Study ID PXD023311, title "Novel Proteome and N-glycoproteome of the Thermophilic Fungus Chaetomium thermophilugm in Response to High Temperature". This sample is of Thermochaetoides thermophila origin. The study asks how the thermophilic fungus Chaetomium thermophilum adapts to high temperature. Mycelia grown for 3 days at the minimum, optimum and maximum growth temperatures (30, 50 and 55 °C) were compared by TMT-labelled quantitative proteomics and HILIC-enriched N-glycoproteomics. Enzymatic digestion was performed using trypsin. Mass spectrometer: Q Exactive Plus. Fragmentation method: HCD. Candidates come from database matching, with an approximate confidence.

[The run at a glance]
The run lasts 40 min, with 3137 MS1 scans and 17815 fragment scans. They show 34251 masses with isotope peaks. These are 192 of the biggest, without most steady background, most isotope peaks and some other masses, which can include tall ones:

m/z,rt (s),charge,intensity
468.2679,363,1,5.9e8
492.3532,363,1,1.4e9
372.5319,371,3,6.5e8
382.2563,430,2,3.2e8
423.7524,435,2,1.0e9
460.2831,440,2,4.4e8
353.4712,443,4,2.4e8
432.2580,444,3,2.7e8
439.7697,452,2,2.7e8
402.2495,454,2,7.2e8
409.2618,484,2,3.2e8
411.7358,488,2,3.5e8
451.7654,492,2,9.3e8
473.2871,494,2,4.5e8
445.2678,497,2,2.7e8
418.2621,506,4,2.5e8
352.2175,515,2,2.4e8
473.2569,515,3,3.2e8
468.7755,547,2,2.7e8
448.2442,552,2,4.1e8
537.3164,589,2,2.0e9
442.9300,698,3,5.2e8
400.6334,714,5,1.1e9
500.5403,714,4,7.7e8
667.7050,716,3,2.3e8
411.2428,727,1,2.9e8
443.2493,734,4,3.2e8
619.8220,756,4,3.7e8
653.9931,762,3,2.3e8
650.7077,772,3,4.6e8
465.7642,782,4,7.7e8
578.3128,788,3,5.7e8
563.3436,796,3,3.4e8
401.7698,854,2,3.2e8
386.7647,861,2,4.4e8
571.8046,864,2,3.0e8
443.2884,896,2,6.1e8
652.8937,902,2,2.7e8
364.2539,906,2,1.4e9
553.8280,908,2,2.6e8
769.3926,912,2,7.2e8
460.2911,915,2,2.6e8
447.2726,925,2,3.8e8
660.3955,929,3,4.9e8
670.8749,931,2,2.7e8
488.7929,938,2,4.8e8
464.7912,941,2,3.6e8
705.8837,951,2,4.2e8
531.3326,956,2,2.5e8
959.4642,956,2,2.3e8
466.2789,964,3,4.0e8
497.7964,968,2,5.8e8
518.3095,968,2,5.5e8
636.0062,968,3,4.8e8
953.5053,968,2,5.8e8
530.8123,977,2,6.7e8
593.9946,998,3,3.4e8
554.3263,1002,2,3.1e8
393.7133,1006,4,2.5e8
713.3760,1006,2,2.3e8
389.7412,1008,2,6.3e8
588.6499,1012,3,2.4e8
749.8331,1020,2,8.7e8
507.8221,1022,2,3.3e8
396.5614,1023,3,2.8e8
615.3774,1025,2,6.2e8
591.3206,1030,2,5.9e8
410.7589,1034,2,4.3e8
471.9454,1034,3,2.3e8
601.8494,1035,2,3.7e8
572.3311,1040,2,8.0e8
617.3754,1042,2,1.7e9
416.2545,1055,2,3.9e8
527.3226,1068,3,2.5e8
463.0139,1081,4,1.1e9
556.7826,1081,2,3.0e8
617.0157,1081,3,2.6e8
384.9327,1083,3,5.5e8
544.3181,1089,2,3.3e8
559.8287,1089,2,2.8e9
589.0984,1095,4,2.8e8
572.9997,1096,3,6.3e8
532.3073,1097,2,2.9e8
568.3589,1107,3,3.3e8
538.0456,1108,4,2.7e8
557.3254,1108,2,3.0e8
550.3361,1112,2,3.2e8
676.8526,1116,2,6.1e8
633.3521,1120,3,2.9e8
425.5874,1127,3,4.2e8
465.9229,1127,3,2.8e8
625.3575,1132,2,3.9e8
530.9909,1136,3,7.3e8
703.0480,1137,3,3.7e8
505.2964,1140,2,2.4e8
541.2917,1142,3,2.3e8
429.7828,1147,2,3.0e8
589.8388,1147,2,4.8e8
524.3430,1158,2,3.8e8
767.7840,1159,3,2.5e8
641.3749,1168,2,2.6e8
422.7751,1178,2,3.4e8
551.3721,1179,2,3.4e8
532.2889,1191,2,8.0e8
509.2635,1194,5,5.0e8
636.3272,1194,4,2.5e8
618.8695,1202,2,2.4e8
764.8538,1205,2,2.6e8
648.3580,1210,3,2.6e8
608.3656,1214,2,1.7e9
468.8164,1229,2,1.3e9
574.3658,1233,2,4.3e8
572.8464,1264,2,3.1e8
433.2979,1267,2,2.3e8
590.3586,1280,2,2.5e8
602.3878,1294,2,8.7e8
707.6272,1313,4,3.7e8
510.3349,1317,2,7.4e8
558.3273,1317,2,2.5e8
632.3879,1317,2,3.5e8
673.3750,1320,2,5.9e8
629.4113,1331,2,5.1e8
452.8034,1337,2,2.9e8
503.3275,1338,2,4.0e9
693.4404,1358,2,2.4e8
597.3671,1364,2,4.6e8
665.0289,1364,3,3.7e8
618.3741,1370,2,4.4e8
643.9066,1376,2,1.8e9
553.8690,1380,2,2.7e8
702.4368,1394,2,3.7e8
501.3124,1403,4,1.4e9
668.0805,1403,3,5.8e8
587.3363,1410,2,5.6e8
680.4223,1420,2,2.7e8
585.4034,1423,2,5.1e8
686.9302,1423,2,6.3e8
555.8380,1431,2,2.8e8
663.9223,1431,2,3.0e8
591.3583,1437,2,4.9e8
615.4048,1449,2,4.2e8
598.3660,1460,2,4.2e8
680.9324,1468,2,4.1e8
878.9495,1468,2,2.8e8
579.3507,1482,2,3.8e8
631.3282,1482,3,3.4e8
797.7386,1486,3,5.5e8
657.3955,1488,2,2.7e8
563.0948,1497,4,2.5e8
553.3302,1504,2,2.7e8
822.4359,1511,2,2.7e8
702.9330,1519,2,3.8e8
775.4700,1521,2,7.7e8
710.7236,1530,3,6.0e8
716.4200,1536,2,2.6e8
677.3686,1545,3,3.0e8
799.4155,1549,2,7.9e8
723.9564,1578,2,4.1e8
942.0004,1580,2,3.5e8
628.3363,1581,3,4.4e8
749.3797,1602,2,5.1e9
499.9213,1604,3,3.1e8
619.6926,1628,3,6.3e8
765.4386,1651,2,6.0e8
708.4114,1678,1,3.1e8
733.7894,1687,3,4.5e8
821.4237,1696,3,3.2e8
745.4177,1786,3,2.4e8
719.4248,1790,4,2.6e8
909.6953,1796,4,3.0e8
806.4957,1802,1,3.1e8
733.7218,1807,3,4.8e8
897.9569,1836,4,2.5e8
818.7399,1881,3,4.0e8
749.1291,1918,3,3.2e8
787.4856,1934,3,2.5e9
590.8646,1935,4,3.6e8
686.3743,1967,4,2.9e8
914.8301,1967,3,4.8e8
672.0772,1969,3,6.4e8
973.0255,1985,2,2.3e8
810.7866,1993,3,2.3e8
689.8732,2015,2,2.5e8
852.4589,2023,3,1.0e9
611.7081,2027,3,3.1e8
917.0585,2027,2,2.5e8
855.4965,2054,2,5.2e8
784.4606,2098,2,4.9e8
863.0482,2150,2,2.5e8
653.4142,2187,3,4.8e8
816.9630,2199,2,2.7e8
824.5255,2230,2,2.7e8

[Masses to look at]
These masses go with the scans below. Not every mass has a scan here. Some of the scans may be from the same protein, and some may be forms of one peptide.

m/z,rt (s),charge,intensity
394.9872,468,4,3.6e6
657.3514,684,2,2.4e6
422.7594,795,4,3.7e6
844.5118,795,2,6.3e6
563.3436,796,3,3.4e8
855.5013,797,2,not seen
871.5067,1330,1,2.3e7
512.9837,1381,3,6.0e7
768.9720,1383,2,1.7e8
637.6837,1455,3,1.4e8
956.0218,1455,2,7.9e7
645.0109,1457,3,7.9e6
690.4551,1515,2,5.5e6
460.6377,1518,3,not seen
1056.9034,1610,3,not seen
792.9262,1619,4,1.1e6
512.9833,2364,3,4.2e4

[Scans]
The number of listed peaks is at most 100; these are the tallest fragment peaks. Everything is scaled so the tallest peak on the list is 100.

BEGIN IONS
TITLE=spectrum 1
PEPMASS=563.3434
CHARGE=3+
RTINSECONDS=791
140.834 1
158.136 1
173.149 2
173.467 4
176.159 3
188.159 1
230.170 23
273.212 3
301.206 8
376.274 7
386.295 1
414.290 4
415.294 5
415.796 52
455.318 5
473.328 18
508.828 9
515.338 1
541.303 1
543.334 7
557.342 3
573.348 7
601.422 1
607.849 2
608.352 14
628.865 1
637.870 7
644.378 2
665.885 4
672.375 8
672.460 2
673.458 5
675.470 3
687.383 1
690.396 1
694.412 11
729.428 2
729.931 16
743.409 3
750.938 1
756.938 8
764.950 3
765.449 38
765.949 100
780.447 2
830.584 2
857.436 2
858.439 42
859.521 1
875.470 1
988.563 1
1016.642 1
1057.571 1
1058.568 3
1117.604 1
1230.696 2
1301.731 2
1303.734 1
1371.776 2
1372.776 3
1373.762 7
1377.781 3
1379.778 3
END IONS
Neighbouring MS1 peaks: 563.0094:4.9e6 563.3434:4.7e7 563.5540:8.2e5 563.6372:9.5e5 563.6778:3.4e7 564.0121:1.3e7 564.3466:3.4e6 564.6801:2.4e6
Peak annotations: [(376.274, "y1"), (473.328, "y2"), (830.584, "y3"), (415.796, "y3²⁺"), (1016.642, "y5"), (508.828, "y5²⁺"), (573.348, "y6²⁺"), (637.870, "y7²⁺"), (694.412, "y8²⁺"), (301.206, "b1"), (414.290, "b2"), (543.334, "b3"), (672.375, "b4"), (743.409, "b5"), (858.439, "b6"), (608.352, "b7²⁺"), (455.318, "y2-H2O"), (628.865, "y7-H2O²⁺"), (273.212, "a1"), (386.295, "a2"), (515.338, "a3"), (644.378, "a4"), (557.342, "prec-H2O³⁺"), (230.170, "intact tag")]
First choice: (tmt)-ALEEADK(tmt)PK(tmt)
Probability: 99%
Alternatives: none

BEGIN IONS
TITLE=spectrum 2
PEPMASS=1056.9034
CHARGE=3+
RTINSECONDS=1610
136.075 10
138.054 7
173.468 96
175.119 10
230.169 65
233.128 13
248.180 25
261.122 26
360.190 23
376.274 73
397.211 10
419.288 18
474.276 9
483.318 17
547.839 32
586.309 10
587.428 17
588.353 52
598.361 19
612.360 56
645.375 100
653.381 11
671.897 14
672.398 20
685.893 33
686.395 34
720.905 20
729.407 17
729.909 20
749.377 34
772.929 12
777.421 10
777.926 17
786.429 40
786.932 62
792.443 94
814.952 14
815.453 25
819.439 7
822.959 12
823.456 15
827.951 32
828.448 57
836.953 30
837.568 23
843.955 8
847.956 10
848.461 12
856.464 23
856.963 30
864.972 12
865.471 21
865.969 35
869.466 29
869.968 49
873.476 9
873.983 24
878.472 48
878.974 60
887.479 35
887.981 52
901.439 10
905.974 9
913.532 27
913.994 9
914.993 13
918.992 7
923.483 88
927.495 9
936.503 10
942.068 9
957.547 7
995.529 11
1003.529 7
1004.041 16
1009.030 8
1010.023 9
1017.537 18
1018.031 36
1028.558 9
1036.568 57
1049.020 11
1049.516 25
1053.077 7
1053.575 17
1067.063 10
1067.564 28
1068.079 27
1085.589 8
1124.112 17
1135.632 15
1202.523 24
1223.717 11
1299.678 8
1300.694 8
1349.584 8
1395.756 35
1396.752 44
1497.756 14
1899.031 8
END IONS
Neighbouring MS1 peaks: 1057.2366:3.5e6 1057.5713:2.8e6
Peak annotations: [(376.274, "y1"), (588.353, "y3"), (645.375, "y4"), (792.443, "y5"), (923.483, "y6"), (1036.568, "y7"), (1135.632, "y8"), (1395.756, "y10"), (587.428, "b1"), (837.568, "b3"), (419.288, "b3²⁺"), (483.318, "b4²⁺"), (547.839, "b5²⁺"), (1223.717, "b6"), (612.360, "b6²⁺"), (685.893, "b7²⁺"), (729.407, "b8²⁺"), (786.429, "b9²⁺"), (836.953, "b10²⁺"), (887.479, "b11²⁺"), (1017.537, "b13²⁺"), (1067.063, "b14²⁺"), (474.276, "y2-NH3"), (777.421, "b9-H2O²⁺"), (777.926, "b9-NH3²⁺"), (827.951, "b10-H2O²⁺"), (828.448, "b10-NH3²⁺"), (878.472, "b11-H2O²⁺"), (878.974, "b11-NH3²⁺"), (927.495, "b12-NH3²⁺"), (1009.030, "b13-NH3²⁺"), (233.128, "int(PY-CO)"), (261.122, "int(PY)"), (360.190, "int(PYV)"), (136.075, "immonium Y"), (230.169, "intact tag"), (686.395, "b7²⁺+i"), (729.909, "b8²⁺+i"), (786.932, "b9²⁺+i"), (887.981, "b11²⁺+i"), (1018.031, "b13²⁺+i"), (1396.752, "y10+i")]
First choice: (tmt)-K(tmt)LHQEEFSNTTPYVIMFGPDK(tmt)
Probability: 99%
Alternatives: none

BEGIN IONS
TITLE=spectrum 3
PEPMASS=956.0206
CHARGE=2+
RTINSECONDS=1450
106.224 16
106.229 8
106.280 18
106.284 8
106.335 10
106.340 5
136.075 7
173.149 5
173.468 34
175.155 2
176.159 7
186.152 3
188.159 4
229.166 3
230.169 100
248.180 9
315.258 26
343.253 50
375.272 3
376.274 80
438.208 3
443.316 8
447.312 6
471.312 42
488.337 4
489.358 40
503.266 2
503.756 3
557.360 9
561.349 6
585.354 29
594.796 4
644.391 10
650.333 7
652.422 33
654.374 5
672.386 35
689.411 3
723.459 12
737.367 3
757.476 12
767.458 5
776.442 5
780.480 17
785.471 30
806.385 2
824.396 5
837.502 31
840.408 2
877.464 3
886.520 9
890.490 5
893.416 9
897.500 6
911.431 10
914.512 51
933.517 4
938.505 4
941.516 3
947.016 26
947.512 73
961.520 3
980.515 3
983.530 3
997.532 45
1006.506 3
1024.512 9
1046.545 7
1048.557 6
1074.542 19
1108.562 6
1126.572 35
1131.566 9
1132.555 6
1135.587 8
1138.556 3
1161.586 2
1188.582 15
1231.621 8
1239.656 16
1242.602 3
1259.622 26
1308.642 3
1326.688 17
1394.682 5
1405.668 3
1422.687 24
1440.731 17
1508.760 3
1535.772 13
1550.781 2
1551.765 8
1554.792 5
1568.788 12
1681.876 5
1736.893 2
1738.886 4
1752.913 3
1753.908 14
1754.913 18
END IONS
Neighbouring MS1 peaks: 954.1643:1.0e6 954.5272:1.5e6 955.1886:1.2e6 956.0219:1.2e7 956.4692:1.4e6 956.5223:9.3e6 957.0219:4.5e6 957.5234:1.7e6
Peak annotations: [(376.274, "y1"), (489.358, "y2"), (652.422, "y3"), (723.459, "y4"), (780.480, "y5"), (837.502, "y6"), (997.532, "y7"), (1126.572, "y8"), (1239.656, "y9"), (1326.688, "y10"), (1440.731, "y11"), (1568.788, "y12"), (343.253, "b1"), (471.312, "b2"), (585.354, "b3"), (672.386, "b4"), (785.471, "b5"), (914.512, "b6"), (1074.542, "b7"), (1131.566, "b8"), (1188.582, "b9"), (1259.622, "b10"), (1422.687, "b11"), (1535.772, "b12"), (1108.562, "y8-H2O"), (1550.781, "y12-H2O"), (1551.765, "y12-NH3"), (654.374, "b4-H2O"), (767.458, "b5-H2O"), (1242.602, "b10-NH3"), (1405.668, "b11-NH3"), (315.258, "a1"), (443.316, "a2"), (557.360, "a3"), (644.391, "a4"), (757.476, "a5"), (886.520, "a6"), (1046.545, "a7"), (1231.621, "a10"), (1394.682, "a11"), (947.016, "prec-H2O²⁺"), (947.512, "prec-NH3²⁺"), (136.075, "immonium Y"), (230.169, "intact tag")]
First choice: (tmt)-LQNSLEC(cam)GGAYLK(tmt)
Probability: 99%
Alternatives: none

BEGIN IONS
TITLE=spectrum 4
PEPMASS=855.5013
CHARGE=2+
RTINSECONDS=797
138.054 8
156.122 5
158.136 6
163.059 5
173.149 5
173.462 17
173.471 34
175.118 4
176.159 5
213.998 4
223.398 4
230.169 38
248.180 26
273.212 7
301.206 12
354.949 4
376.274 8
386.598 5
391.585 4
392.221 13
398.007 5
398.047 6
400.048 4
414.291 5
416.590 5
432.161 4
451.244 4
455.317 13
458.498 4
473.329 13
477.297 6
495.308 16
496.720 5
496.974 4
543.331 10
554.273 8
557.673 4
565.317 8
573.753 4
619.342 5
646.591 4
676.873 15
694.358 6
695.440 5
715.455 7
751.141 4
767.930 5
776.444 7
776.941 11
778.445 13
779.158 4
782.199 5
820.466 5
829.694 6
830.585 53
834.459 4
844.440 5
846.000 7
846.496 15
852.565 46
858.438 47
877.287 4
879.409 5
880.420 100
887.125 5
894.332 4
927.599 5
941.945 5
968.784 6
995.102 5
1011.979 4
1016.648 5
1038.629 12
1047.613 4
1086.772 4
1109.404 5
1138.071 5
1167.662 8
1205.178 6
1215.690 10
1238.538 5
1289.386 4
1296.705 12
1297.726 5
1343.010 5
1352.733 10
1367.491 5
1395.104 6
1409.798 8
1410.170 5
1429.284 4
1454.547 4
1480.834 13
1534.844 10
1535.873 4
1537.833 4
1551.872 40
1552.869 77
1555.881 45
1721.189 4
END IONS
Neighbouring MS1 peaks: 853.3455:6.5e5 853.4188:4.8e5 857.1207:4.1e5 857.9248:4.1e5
Compared with scan 1, this peptide measures about 21.98 Da heavier. The peaks in common include that scan's b1, b2, b3, y1, y2, y3 and y5. Moved by the same mass, divided by the ion's charge: that scan's b4 to 694.358, b6 to 880.420, b7²⁺ to 619.342.
Peak annotations: [(376.274, "y1"), (473.329, "y2"), (830.585, "y3"), (1016.648, "y5"), (1167.662, "y6"), (1296.705, "y7"), (1409.798, "y8"), (301.206, "b1"), (414.291, "b2"), (543.331, "b3"), (694.358, "b4"), (880.420, "b6"), (619.342, "b7²⁺"), (455.317, "y2-H2O"), (927.599, "y4-H2O"), (273.212, "a1"), (846.496, "prec-H2O²⁺"), (230.169, "intact tag")]
First choice: (tmt)-ALEEADK(tmt)PK(tmt) with a sodium ion in place of a proton (+21.982 Da); the site is not settled
Probability: 90%
Alternatives: none

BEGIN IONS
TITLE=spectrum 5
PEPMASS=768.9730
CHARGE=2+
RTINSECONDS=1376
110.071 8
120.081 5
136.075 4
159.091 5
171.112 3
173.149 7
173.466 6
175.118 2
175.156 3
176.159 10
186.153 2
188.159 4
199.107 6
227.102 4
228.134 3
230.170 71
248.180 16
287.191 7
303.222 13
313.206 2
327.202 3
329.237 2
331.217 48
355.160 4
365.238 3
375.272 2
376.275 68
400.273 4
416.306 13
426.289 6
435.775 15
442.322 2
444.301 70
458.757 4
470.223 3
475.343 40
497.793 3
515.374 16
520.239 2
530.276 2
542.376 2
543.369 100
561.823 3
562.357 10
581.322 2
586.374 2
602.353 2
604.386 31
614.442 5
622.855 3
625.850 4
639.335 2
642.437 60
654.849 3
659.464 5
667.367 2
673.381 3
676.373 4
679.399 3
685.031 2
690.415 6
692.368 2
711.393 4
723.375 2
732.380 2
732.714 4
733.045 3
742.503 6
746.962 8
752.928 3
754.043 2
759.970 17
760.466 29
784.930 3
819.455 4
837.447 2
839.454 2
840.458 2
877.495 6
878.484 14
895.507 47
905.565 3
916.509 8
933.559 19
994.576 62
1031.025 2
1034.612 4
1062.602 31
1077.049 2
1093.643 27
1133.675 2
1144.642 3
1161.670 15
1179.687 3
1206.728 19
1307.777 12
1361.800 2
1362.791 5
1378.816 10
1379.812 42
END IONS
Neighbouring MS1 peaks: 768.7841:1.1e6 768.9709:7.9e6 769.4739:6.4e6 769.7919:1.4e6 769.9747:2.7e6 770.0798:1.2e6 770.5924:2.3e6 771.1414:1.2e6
Peak annotations: [(376.275, "y1"), (475.343, "y2"), (604.386, "y3"), (895.507, "y5"), (994.576, "y6"), (497.793, "y6²⁺"), (1093.643, "y7"), (1206.728, "y8"), (331.217, "b1"), (444.301, "b2"), (543.369, "b3"), (642.437, "b4"), (933.559, "b6"), (1062.602, "b7"), (1161.670, "b8"), (586.374, "y3-H2O"), (877.495, "y5-H2O"), (878.484, "y5-NH3"), (426.289, "b2-H2O"), (1144.642, "b8-NH3"), (303.222, "a1"), (416.306, "a2"), (515.374, "a3"), (614.442, "a4"), (905.565, "a6"), (1034.612, "a7"), (1133.675, "a8"), (759.970, "prec-H2O²⁺"), (760.466, "prec-NH3²⁺"), (228.134, "int(VQ)"), (327.202, "int(VVQ)"), (520.239, "int(VQYE)"), (136.075, "immonium Y"), (230.170, "intact tag")]
First choice: (tmt)-TLVVQYEVK(tmt)
Probability: 99%
Alternatives: none

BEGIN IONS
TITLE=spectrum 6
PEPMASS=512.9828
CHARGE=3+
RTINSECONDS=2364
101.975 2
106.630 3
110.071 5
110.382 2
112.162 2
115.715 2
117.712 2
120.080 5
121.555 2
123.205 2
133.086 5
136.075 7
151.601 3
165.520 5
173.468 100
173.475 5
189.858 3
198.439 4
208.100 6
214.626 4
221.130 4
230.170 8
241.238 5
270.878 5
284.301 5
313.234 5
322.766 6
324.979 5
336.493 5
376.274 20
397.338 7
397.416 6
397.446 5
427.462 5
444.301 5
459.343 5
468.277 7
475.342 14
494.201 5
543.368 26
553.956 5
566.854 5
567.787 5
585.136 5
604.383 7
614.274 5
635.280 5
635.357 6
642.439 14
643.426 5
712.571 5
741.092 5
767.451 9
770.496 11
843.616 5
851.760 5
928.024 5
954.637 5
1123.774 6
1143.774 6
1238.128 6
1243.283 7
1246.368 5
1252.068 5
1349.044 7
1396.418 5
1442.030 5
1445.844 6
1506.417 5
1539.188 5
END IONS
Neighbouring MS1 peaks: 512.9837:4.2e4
Same neutral mass as scan 5, in a different charge state, but 16 min later. Shared peaks include scan 5's b2, b3, b4, y1, y2 and y3.
Peak annotations: [(376.274, "y1"), (475.342, "y2"), (604.383, "y3"), (767.451, "y4"), (444.301, "b2"), (543.368, "b3"), (642.439, "b4"), (770.496, "b5"), (136.075, "immonium Y"), (230.170, "intact tag")]
First choice: (tmt)-TLVVQYEVK(tmt)
Probability: 99%
Alternatives: none

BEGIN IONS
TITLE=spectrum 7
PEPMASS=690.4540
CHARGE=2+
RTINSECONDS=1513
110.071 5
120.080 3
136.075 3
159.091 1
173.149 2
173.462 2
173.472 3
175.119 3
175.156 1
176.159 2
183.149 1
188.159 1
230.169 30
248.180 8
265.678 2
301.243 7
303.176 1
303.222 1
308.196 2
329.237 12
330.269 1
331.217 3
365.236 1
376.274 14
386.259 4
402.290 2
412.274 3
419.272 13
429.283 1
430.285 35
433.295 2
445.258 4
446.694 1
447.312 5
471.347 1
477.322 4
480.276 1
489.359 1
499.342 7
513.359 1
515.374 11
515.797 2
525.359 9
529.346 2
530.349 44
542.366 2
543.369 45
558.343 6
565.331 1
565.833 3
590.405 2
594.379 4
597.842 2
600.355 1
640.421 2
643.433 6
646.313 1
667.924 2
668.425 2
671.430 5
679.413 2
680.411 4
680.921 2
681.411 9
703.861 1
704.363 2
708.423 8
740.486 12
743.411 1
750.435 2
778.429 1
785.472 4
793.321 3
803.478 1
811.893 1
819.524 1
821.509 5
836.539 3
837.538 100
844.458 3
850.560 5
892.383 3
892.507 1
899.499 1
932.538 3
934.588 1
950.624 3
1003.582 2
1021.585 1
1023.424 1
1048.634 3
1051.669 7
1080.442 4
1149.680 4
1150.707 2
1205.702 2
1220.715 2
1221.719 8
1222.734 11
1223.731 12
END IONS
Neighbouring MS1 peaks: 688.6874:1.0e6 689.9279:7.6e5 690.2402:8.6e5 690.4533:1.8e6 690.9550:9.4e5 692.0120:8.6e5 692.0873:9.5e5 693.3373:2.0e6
Peak annotations: [(376.274, "y1"), (433.295, "y2"), (530.349, "y3"), (643.433, "y4"), (740.486, "y5"), (837.538, "y6"), (419.272, "y6²⁺"), (950.624, "y7"), (1051.669, "y8"), (329.237, "b1"), (430.285, "b2"), (543.369, "b3"), (640.421, "b4"), (850.560, "b6"), (412.274, "b2-H2O"), (525.359, "b3-H2O"), (301.243, "a1"), (402.290, "a2"), (515.374, "a3"), (308.196, "int(IPP)"), (230.169, "intact tag")]
First choice: (tmt)-VTIPPLPGK(tmt)
Probability: 99%
Alternatives: none
Probably co-isolated: (tmt)-DC(cam)C(cam)QVMGVAAC(cam)LTK(tmt), charge 3, m/z 691.01; its peaks: y2 477.322, y3 590.405, y4 750.435, b4 793.321, b5 892.383, y6 892.507, b6 1023.424, b7 1080.442

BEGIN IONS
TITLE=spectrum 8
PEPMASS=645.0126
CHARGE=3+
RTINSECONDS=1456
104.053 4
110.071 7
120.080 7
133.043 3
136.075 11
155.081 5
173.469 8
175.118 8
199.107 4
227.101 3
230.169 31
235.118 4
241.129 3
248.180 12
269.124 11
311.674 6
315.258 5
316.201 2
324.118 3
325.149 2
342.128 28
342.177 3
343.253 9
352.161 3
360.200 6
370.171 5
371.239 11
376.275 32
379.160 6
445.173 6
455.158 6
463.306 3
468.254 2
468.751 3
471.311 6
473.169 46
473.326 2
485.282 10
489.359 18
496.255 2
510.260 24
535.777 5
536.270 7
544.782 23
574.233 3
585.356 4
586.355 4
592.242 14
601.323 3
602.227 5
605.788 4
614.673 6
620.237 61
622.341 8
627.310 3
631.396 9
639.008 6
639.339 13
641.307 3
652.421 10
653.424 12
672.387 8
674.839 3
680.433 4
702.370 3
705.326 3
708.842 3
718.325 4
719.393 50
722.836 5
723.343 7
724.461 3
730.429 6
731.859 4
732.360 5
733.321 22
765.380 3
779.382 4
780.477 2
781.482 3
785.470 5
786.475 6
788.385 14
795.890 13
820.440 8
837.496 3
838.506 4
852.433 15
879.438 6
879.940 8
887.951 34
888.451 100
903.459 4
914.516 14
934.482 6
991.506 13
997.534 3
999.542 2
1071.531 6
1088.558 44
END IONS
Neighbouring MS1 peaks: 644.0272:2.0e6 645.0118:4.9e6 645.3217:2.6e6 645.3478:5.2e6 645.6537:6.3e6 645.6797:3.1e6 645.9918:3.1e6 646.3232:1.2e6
Compared with scan 3, this peptide measures about 21.99 Da heavier. Recurring here: scan 3's b4, b5, y1, y2, y3, y5, y6 and y7.
Peak annotations: [(376.275, "y1"), (489.359, "y2"), (652.421, "y3"), (780.477, "y5"), (837.496, "y6"), (997.534, "y7"), (674.839, "y10²⁺"), (731.859, "y11²⁺"), (795.890, "y12²⁺"), (343.253, "b1"), (471.311, "b2"), (585.356, "b3"), (672.387, "b4"), (785.470, "b5"), (723.343, "y11-NH3²⁺"), (315.258, "a1"), (639.008, "prec-H2O³⁺"), (639.339, "prec-NH3³⁺"), (133.043, "immonium C(cam)"), (136.075, "immonium Y"), (230.169, "intact tag"), (732.360, "y11²⁺+i")]
First choice: (tmt)-LQNSLEC(cam)GGAYLK(tmt) and a sodium ion in place of a proton (+21.982 Da), position not fixed by the fragments
Probability: 90%
Alternatives: none

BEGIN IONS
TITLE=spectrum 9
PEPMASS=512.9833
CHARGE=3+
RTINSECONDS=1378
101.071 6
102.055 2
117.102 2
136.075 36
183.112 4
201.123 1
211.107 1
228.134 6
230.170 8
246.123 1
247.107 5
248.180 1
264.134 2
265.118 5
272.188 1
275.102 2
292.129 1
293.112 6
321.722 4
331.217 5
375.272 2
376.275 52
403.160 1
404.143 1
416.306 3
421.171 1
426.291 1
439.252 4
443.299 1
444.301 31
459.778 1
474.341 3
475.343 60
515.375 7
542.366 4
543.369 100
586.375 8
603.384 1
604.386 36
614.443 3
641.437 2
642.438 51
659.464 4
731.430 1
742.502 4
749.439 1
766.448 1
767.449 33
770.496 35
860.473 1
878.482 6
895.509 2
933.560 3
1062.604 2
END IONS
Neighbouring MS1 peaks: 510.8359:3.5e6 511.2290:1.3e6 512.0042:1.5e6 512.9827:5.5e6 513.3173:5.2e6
Same precursor as scan 6, but 16 min earlier. The peaks in common include that scan's b2, b3, b4, b5, y1, y2, y3 and y4.
Peak annotations: [(376.275, "y1"), (475.343, "y2"), (604.386, "y3"), (767.449, "y4"), (895.509, "y5"), (331.217, "b1"), (444.301, "b2"), (543.369, "b3"), (642.438, "b4"), (770.496, "b5"), (933.560, "b6"), (1062.604, "b7"), (586.375, "y3-H2O"), (749.439, "y4-H2O"), (878.482, "y5-NH3"), (439.252, "y5-H2O²⁺"), (426.291, "b2-H2O"), (416.306, "a2"), (515.375, "a3"), (614.443, "a4"), (742.502, "a5"), (228.134, "int(VQ)"), (264.134, "int(QY-CO)"), (265.118, "int(YE-CO)"), (275.102, "int(YE-H2O)"), (292.129, "int(QY)"), (293.112, "int(YE)"), (403.160, "int(QYE-H2O)"), (421.171, "int(QYE)"), (101.071, "immonium Q"), (102.055, "immonium E"), (136.075, "immonium Y"), (230.170, "intact tag")]
First choice: (tmt)-TLVVQYEVK(tmt)
Probability: 99%
Alternatives: none

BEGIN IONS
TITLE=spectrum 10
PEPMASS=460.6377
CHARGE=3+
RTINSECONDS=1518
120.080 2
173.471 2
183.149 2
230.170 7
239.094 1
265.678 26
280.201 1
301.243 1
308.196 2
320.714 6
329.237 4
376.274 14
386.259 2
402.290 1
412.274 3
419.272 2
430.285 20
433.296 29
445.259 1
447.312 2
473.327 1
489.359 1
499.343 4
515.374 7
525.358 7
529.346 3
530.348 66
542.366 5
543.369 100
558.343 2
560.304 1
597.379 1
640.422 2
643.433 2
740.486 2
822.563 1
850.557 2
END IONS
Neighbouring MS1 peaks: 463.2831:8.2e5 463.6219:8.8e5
Same neutral mass as scan 7, in a different charge state and at about the same time. Shared peaks include that scan's b4, b6, y1, y2, y3, y4, y5 and y6²⁺.
Peak annotations: [(376.274, "y1"), (433.296, "y2"), (530.348, "y3"), (265.678, "y3²⁺"), (643.433, "y4"), (740.486, "y5"), (419.272, "y6²⁺"), (329.237, "b1"), (430.285, "b2"), (543.369, "b3"), (640.422, "b4"), (850.557, "b6"), (412.274, "b2-H2O"), (525.358, "b3-H2O"), (301.243, "a1"), (402.290, "a2"), (515.374, "a3"), (822.563, "a6"), (308.196, "int(IPP)"), (230.170, "intact tag")]
First choice: (tmt)-VTIPPLPGK(tmt)
Probability: 99%
Alternatives: none

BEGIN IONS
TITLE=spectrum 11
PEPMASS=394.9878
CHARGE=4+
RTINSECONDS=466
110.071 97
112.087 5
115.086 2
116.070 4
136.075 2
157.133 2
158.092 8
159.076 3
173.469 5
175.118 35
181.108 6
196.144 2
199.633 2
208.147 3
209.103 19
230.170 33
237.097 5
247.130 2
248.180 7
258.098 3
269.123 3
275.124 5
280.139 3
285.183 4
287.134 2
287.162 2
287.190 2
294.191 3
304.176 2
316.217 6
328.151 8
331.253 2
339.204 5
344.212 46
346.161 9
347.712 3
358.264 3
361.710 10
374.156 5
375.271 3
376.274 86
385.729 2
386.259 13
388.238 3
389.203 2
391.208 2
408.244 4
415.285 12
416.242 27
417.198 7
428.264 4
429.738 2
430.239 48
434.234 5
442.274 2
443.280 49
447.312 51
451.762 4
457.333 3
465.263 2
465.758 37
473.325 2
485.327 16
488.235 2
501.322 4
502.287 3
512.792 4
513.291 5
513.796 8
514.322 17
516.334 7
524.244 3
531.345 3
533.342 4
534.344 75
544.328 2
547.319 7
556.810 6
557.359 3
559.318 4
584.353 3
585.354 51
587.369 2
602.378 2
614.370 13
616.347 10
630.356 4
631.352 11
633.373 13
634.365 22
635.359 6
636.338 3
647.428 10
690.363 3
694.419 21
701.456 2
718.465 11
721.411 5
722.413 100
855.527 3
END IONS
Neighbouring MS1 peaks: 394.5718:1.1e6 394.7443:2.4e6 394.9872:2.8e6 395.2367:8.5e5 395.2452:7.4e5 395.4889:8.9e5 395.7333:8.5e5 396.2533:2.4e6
Peak annotations: [(376.274, "y1"), (447.312, "y2"), (534.344, "y3"), (647.428, "y4"), (718.465, "y5"), (855.527, "y6"), (428.264, "y6²⁺"), (344.212, "b1"), (443.280, "b2"), (514.322, "b3"), (585.354, "b4"), (722.413, "b5"), (361.710, "b5²⁺"), (430.239, "b6²⁺"), (287.162, "b6³⁺"), (465.758, "b7²⁺"), (358.264, "y1-H2O"), (516.334, "y3-H2O"), (559.318, "y9-NH3²⁺"), (513.291, "b8-H2O²⁺"), (556.810, "b9-H2O²⁺"), (316.217, "a1"), (415.285, "a2"), (557.359, "a4"), (694.419, "a5"), (159.076, "int(SA)"), (181.108, "int(AH-CO)"), (209.103, "int(AH)"), (247.130, "int(HH-CO)"), (275.124, "int(HH)"), (280.139, "int(AAH)"), (346.161, "int(AHH)"), (417.198, "int(AAHH)"), (110.071, "immonium H"), (230.170, "intact tag")]
First choice: (tmt)-NVAAHHAISAK(tmt)
Probability: 99%
Alternatives: none

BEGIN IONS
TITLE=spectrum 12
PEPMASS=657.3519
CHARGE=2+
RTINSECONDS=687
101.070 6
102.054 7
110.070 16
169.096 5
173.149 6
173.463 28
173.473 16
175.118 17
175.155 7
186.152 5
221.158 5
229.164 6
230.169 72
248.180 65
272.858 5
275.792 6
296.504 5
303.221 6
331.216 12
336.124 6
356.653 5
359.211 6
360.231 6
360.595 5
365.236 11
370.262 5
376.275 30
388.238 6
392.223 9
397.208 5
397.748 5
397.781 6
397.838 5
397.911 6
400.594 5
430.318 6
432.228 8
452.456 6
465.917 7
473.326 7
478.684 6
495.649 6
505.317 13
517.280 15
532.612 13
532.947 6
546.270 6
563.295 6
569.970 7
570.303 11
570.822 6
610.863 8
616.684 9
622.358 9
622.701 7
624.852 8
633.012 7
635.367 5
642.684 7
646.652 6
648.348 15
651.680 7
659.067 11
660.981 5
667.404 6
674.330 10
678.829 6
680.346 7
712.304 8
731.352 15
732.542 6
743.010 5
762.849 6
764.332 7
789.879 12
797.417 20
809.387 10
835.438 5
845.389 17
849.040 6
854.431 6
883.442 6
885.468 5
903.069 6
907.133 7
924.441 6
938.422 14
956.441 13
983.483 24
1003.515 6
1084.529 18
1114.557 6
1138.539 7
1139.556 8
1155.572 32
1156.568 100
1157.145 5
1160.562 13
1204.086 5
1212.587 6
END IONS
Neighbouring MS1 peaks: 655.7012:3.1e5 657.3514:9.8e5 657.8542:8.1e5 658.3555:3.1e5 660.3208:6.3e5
Peak annotations: [(376.275, "y1"), (505.317, "y2"), (797.417, "y4"), (983.483, "y6"), (331.216, "b1"), (388.238, "b2"), (517.280, "b3"), (680.346, "b4"), (809.387, "b5"), (938.422, "b6"), (303.221, "a1"), (648.348, "prec-H2O²⁺"), (102.054, "immonium E"), (230.169, "intact tag")]
First choice: (tmt)-TGEYEEK(tmt)
Probability: 98%
Alternatives: none

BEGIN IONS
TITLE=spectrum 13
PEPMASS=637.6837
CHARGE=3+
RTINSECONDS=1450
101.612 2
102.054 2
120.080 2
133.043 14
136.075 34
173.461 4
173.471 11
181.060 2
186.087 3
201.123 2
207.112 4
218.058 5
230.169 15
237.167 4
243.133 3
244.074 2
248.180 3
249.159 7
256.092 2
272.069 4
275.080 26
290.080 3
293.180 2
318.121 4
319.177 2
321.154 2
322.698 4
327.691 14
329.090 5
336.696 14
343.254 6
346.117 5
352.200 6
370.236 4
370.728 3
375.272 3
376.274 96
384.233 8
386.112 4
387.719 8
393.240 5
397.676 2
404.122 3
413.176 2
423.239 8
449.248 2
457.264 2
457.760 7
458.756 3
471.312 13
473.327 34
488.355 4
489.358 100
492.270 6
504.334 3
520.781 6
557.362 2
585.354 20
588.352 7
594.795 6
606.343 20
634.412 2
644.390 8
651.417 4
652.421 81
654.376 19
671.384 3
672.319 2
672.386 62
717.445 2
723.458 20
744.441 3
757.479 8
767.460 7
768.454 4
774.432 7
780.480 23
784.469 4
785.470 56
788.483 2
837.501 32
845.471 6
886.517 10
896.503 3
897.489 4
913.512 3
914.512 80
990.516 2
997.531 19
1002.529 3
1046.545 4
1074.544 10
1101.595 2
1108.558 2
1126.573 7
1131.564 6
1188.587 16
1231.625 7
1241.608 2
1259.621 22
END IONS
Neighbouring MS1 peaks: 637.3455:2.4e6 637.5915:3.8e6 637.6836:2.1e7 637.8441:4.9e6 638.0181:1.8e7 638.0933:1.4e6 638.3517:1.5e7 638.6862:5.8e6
The same neutral mass as scan 3, at another charge and at about the same time. The peaks in common include scan 3's y1, y2, y3, y4, y5, y6, y7 and y8.
Peak annotations: [(376.274, "y1"), (489.358, "y2"), (652.421, "y3"), (723.458, "y4"), (780.480, "y5"), (837.501, "y6"), (997.531, "y7"), (1126.573, "y8"), (343.254, "b1"), (471.312, "b2"), (585.354, "b3"), (672.386, "b4"), (785.470, "b5"), (914.512, "b6"), (1074.544, "b7"), (1131.564, "b8"), (1188.587, "b9"), (1259.621, "b10"), (634.412, "y3-H2O"), (1108.558, "y8-H2O"), (654.376, "b4-H2O"), (767.460, "b5-H2O"), (896.503, "b6-H2O"), (897.489, "b6-NH3"), (1241.608, "b10-H2O"), (557.362, "a3"), (644.390, "a4"), (757.479, "a5"), (886.517, "a6"), (1046.545, "a7"), (1231.625, "a10"), (186.087, "int(GGA)"), (201.123, "int(SL)"), (218.058, "int(C(cam)G)"), (243.133, "int(LE)"), (272.069, "int(EC(cam)-H2O)"), (275.080, "int(C(cam)GG)"), (290.080, "int(EC(cam))"), (346.117, "int(C(cam)GGA)"), (404.122, "int(EC(cam)GG)"), (102.054, "immonium E"), (133.043, "immonium C(cam)"), (136.075, "immonium Y"), (230.169, "intact tag")]
First choice: (tmt)-LQNSLEC(cam)GGAYLK(tmt)
Probability: 99%
Alternatives: none
Probably co-isolated: (tmt)-GTAFPAAAVGSGSAAVEEGVDPK(tmt), charge 4, m/z 637.34; its peaks: y2 473.327, y3 588.352, b4 606.343, y5 744.441, b6 774.432, b7 845.471, y7 1002.529, y8 1101.595

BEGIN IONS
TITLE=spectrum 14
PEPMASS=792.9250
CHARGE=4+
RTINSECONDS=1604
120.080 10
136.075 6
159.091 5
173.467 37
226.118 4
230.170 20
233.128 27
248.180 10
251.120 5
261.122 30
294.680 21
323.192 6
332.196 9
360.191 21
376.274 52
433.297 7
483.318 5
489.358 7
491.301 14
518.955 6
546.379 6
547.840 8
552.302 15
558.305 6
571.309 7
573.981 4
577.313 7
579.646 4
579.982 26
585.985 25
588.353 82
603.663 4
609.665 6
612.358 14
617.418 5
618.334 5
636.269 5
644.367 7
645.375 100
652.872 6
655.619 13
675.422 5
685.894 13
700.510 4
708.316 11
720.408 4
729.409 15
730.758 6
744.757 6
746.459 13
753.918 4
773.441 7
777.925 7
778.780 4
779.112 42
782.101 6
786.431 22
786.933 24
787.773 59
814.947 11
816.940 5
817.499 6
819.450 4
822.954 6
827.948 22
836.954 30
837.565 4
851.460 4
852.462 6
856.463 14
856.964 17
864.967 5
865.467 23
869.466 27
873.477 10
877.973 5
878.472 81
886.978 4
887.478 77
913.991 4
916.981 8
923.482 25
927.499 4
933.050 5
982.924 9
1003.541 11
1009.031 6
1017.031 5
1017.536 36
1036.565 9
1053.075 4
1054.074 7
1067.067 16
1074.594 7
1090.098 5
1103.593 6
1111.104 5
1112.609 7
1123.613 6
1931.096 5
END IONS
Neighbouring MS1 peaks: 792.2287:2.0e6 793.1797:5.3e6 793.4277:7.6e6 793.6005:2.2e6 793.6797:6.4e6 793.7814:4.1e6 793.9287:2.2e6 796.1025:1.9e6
Same neutral mass as scan 2, at another charge and at about the same time. The peaks in common include that scan's b11²⁺, b13²⁺, b14²⁺, y1, y3, y4, y6 and y7.
Peak annotations: [(376.274, "y1"), (491.301, "y2"), (588.353, "y3"), (294.680, "y3²⁺"), (645.375, "y4"), (323.192, "y4²⁺"), (923.482, "y6"), (1036.565, "y7"), (700.510, "b2"), (837.565, "b3"), (483.318, "b4²⁺"), (547.840, "b5²⁺"), (612.358, "b6²⁺"), (685.894, "b7²⁺"), (729.409, "b8²⁺"), (786.431, "b9²⁺"), (836.954, "b10²⁺"), (558.305, "b10³⁺"), (887.478, "b11²⁺"), (1017.536, "b13²⁺"), (1067.067, "b14²⁺"), (1123.613, "b15²⁺"), (720.408, "b8-H2O²⁺"), (827.948, "b10-H2O²⁺"), (878.472, "b11-H2O²⁺"), (927.499, "b12-NH3²⁺"), (1009.031, "b13-NH3²⁺"), (233.128, "int(PY-CO)"), (261.122, "int(PY)"), (360.191, "int(PYV)"), (120.080, "immonium F"), (136.075, "immonium Y"), (230.170, "intact tag"), (786.933, "b9²⁺+i")]
First choice: (tmt)-K(tmt)LHQEEFSNTTPYVIMFGPDK(tmt)
Probability: 99%
Alternatives: none

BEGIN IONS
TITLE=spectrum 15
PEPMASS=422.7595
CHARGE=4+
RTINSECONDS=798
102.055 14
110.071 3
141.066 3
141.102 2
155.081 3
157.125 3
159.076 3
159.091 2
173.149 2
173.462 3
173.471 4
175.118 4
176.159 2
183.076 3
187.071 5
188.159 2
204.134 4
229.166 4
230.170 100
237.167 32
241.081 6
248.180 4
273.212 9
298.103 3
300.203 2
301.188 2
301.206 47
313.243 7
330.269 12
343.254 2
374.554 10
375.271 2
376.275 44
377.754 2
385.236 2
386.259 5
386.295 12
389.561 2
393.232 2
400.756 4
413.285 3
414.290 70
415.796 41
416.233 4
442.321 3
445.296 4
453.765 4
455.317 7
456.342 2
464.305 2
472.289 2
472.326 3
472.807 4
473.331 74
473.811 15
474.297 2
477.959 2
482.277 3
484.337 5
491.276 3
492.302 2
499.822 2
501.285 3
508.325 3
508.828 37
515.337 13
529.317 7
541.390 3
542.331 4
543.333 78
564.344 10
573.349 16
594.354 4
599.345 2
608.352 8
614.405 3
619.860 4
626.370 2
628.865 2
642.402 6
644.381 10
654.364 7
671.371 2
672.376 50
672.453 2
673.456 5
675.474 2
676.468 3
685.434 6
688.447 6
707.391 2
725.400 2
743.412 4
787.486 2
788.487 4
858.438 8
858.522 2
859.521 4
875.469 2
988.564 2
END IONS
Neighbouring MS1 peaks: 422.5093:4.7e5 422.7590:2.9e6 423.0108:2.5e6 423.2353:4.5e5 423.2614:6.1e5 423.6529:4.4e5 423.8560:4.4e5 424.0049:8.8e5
The same neutral mass as scan 1, in a different charge state and at about the same time. The peaks in common include that scan's b5, b6, b7²⁺, y1, y2, y3²⁺, y5²⁺ and y6²⁺.
Peak annotations: [(376.275, "y1"), (473.331, "y2"), (237.167, "y2²⁺"), (415.796, "y3²⁺"), (508.828, "y5²⁺"), (573.349, "y6²⁺"), (301.206, "b1"), (414.290, "b2"), (543.333, "b3"), (672.376, "b4"), (743.412, "b5"), (858.438, "b6"), (608.352, "b7²⁺"), (455.317, "y2-H2O"), (464.305, "y4-H2O²⁺"), (499.822, "y5-H2O²⁺"), (564.344, "y6-H2O²⁺"), (628.865, "y7-H2O²⁺"), (654.364, "b4-H2O"), (725.400, "b5-H2O"), (599.345, "b7-H2O²⁺"), (273.212, "a1"), (386.295, "a2"), (515.337, "a3"), (644.381, "a4"), (159.076, "int(AD-CO)"), (187.071, "int(AD)"), (102.055, "immonium E"), (230.170, "intact tag")]
First choice: (tmt)-ALEEADK(tmt)PK(tmt)
Probability: 99%
Alternatives: none

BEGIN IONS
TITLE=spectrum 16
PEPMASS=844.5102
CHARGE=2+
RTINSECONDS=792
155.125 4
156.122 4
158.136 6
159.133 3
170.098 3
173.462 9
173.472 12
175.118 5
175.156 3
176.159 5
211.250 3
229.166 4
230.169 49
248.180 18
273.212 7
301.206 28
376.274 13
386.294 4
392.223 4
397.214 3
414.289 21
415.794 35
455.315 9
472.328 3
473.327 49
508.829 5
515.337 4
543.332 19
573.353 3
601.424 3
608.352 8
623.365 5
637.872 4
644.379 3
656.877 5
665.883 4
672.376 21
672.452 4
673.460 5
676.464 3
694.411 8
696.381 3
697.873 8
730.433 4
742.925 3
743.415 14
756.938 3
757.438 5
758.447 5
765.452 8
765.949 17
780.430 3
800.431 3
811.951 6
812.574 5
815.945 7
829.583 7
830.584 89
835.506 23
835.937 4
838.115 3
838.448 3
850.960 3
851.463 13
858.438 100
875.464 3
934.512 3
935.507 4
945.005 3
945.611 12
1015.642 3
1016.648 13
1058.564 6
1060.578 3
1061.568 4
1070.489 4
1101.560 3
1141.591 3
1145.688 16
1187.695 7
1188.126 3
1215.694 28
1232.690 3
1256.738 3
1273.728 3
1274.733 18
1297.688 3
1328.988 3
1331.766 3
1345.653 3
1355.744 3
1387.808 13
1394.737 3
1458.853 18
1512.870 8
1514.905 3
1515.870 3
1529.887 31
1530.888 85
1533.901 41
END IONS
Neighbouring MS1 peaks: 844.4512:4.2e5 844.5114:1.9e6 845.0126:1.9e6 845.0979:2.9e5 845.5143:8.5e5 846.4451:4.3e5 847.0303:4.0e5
Same neutral mass as scan 1, at another charge and at about the same time. The peaks in common include scan 1's y1, y2, y3, y5, y5²⁺, y6²⁺, y7²⁺ and y8²⁺.
Peak annotations: [(376.274, "y1"), (473.327, "y2"), (830.584, "y3"), (945.611, "y4"), (1016.648, "y5"), (508.829, "y5²⁺"), (1145.688, "y6"), (573.353, "y6²⁺"), (1274.733, "y7"), (637.872, "y7²⁺"), (1387.808, "y8"), (694.411, "y8²⁺"), (301.206, "b1"), (414.289, "b2"), (543.332, "b3"), (672.376, "b4"), (743.415, "b5"), (858.438, "b6"), (1215.694, "b7"), (608.352, "b7²⁺"), (656.877, "b8²⁺"), (455.315, "y2-H2O"), (812.574, "y3-H2O"), (273.212, "a1"), (386.294, "a2"), (515.337, "a3"), (644.379, "a4"), (1187.695, "a7"), (835.506, "prec-H2O²⁺"), (230.169, "intact tag")]
First choice: (tmt)-ALEEADK(tmt)PK(tmt)
Probability: 99%
Alternatives: none

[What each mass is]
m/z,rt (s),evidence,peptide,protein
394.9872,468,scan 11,(tmt)-NVAAHHAISAK(tmt),Calnexin-like protein (G0SBH4)
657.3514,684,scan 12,(tmt)-TGEYEEK(tmt),Calnexin-like protein (G0SBH4)
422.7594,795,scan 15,(tmt)-ALEEADK(tmt)PK(tmt),Calnexin-like protein (G0SBH4)
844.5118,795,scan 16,(tmt)-ALEEADK(tmt)PK(tmt),Calnexin-like protein (G0SBH4)
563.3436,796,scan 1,(tmt)-ALEEADK(tmt)PK(tmt),Calnexin-like protein (G0SBH4)
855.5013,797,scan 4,"(tmt)-ALEEADK(tmt)PK(tmt), carrying a sodium ion in place of a proton (+21.982 Da) at an undetermined site",Calnexin-like protein (G0SBH4)
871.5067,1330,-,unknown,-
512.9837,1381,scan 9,(tmt)-TLVVQYEVK(tmt),Calnexin-like protein (G0SBH4)
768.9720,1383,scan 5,(tmt)-TLVVQYEVK(tmt),Calnexin-like protein (G0SBH4)
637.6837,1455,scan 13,(tmt)-LQNSLEC(cam)GGAYLK(tmt),Calnexin-like protein (G0SBH4)
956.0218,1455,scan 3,(tmt)-LQNSLEC(cam)GGAYLK(tmt),Calnexin-like protein (G0SBH4)
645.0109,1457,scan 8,"(tmt)-LQNSLEC(cam)GGAYLK(tmt) and a sodium ion in place of a proton (+21.982 Da), position not fixed by the fragments",Calnexin-like protein (G0SBH4)
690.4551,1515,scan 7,(tmt)-VTIPPLPGK(tmt),Sorting nexin-3 (G0S0X3)
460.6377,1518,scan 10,(tmt)-VTIPPLPGK(tmt),Sorting nexin-3 (G0S0X3)
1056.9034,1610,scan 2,(tmt)-K(tmt)LHQEEFSNTTPYVIMFGPDK(tmt),Calnexin-like protein (G0SBH4)
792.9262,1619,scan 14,(tmt)-K(tmt)LHQEEFSNTTPYVIMFGPDK(tmt),Calnexin-like protein (G0SBH4)
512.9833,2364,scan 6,(tmt)-TLVVQYEVK(tmt),Calnexin-like protein (G0SBH4)

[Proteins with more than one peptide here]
- Scans 1, 2, 3, 4, 5, 6, 8, 9, 11, 12, 13, 14, 15 and 16: 6 peptides of Calnexin-like protein (CTHT_0053590, G0SBH4, Chaetomium thermophilum). These scans cover residues 117-127, 138-159, 166-186, 204-210 and 453-461 of its 575 residues.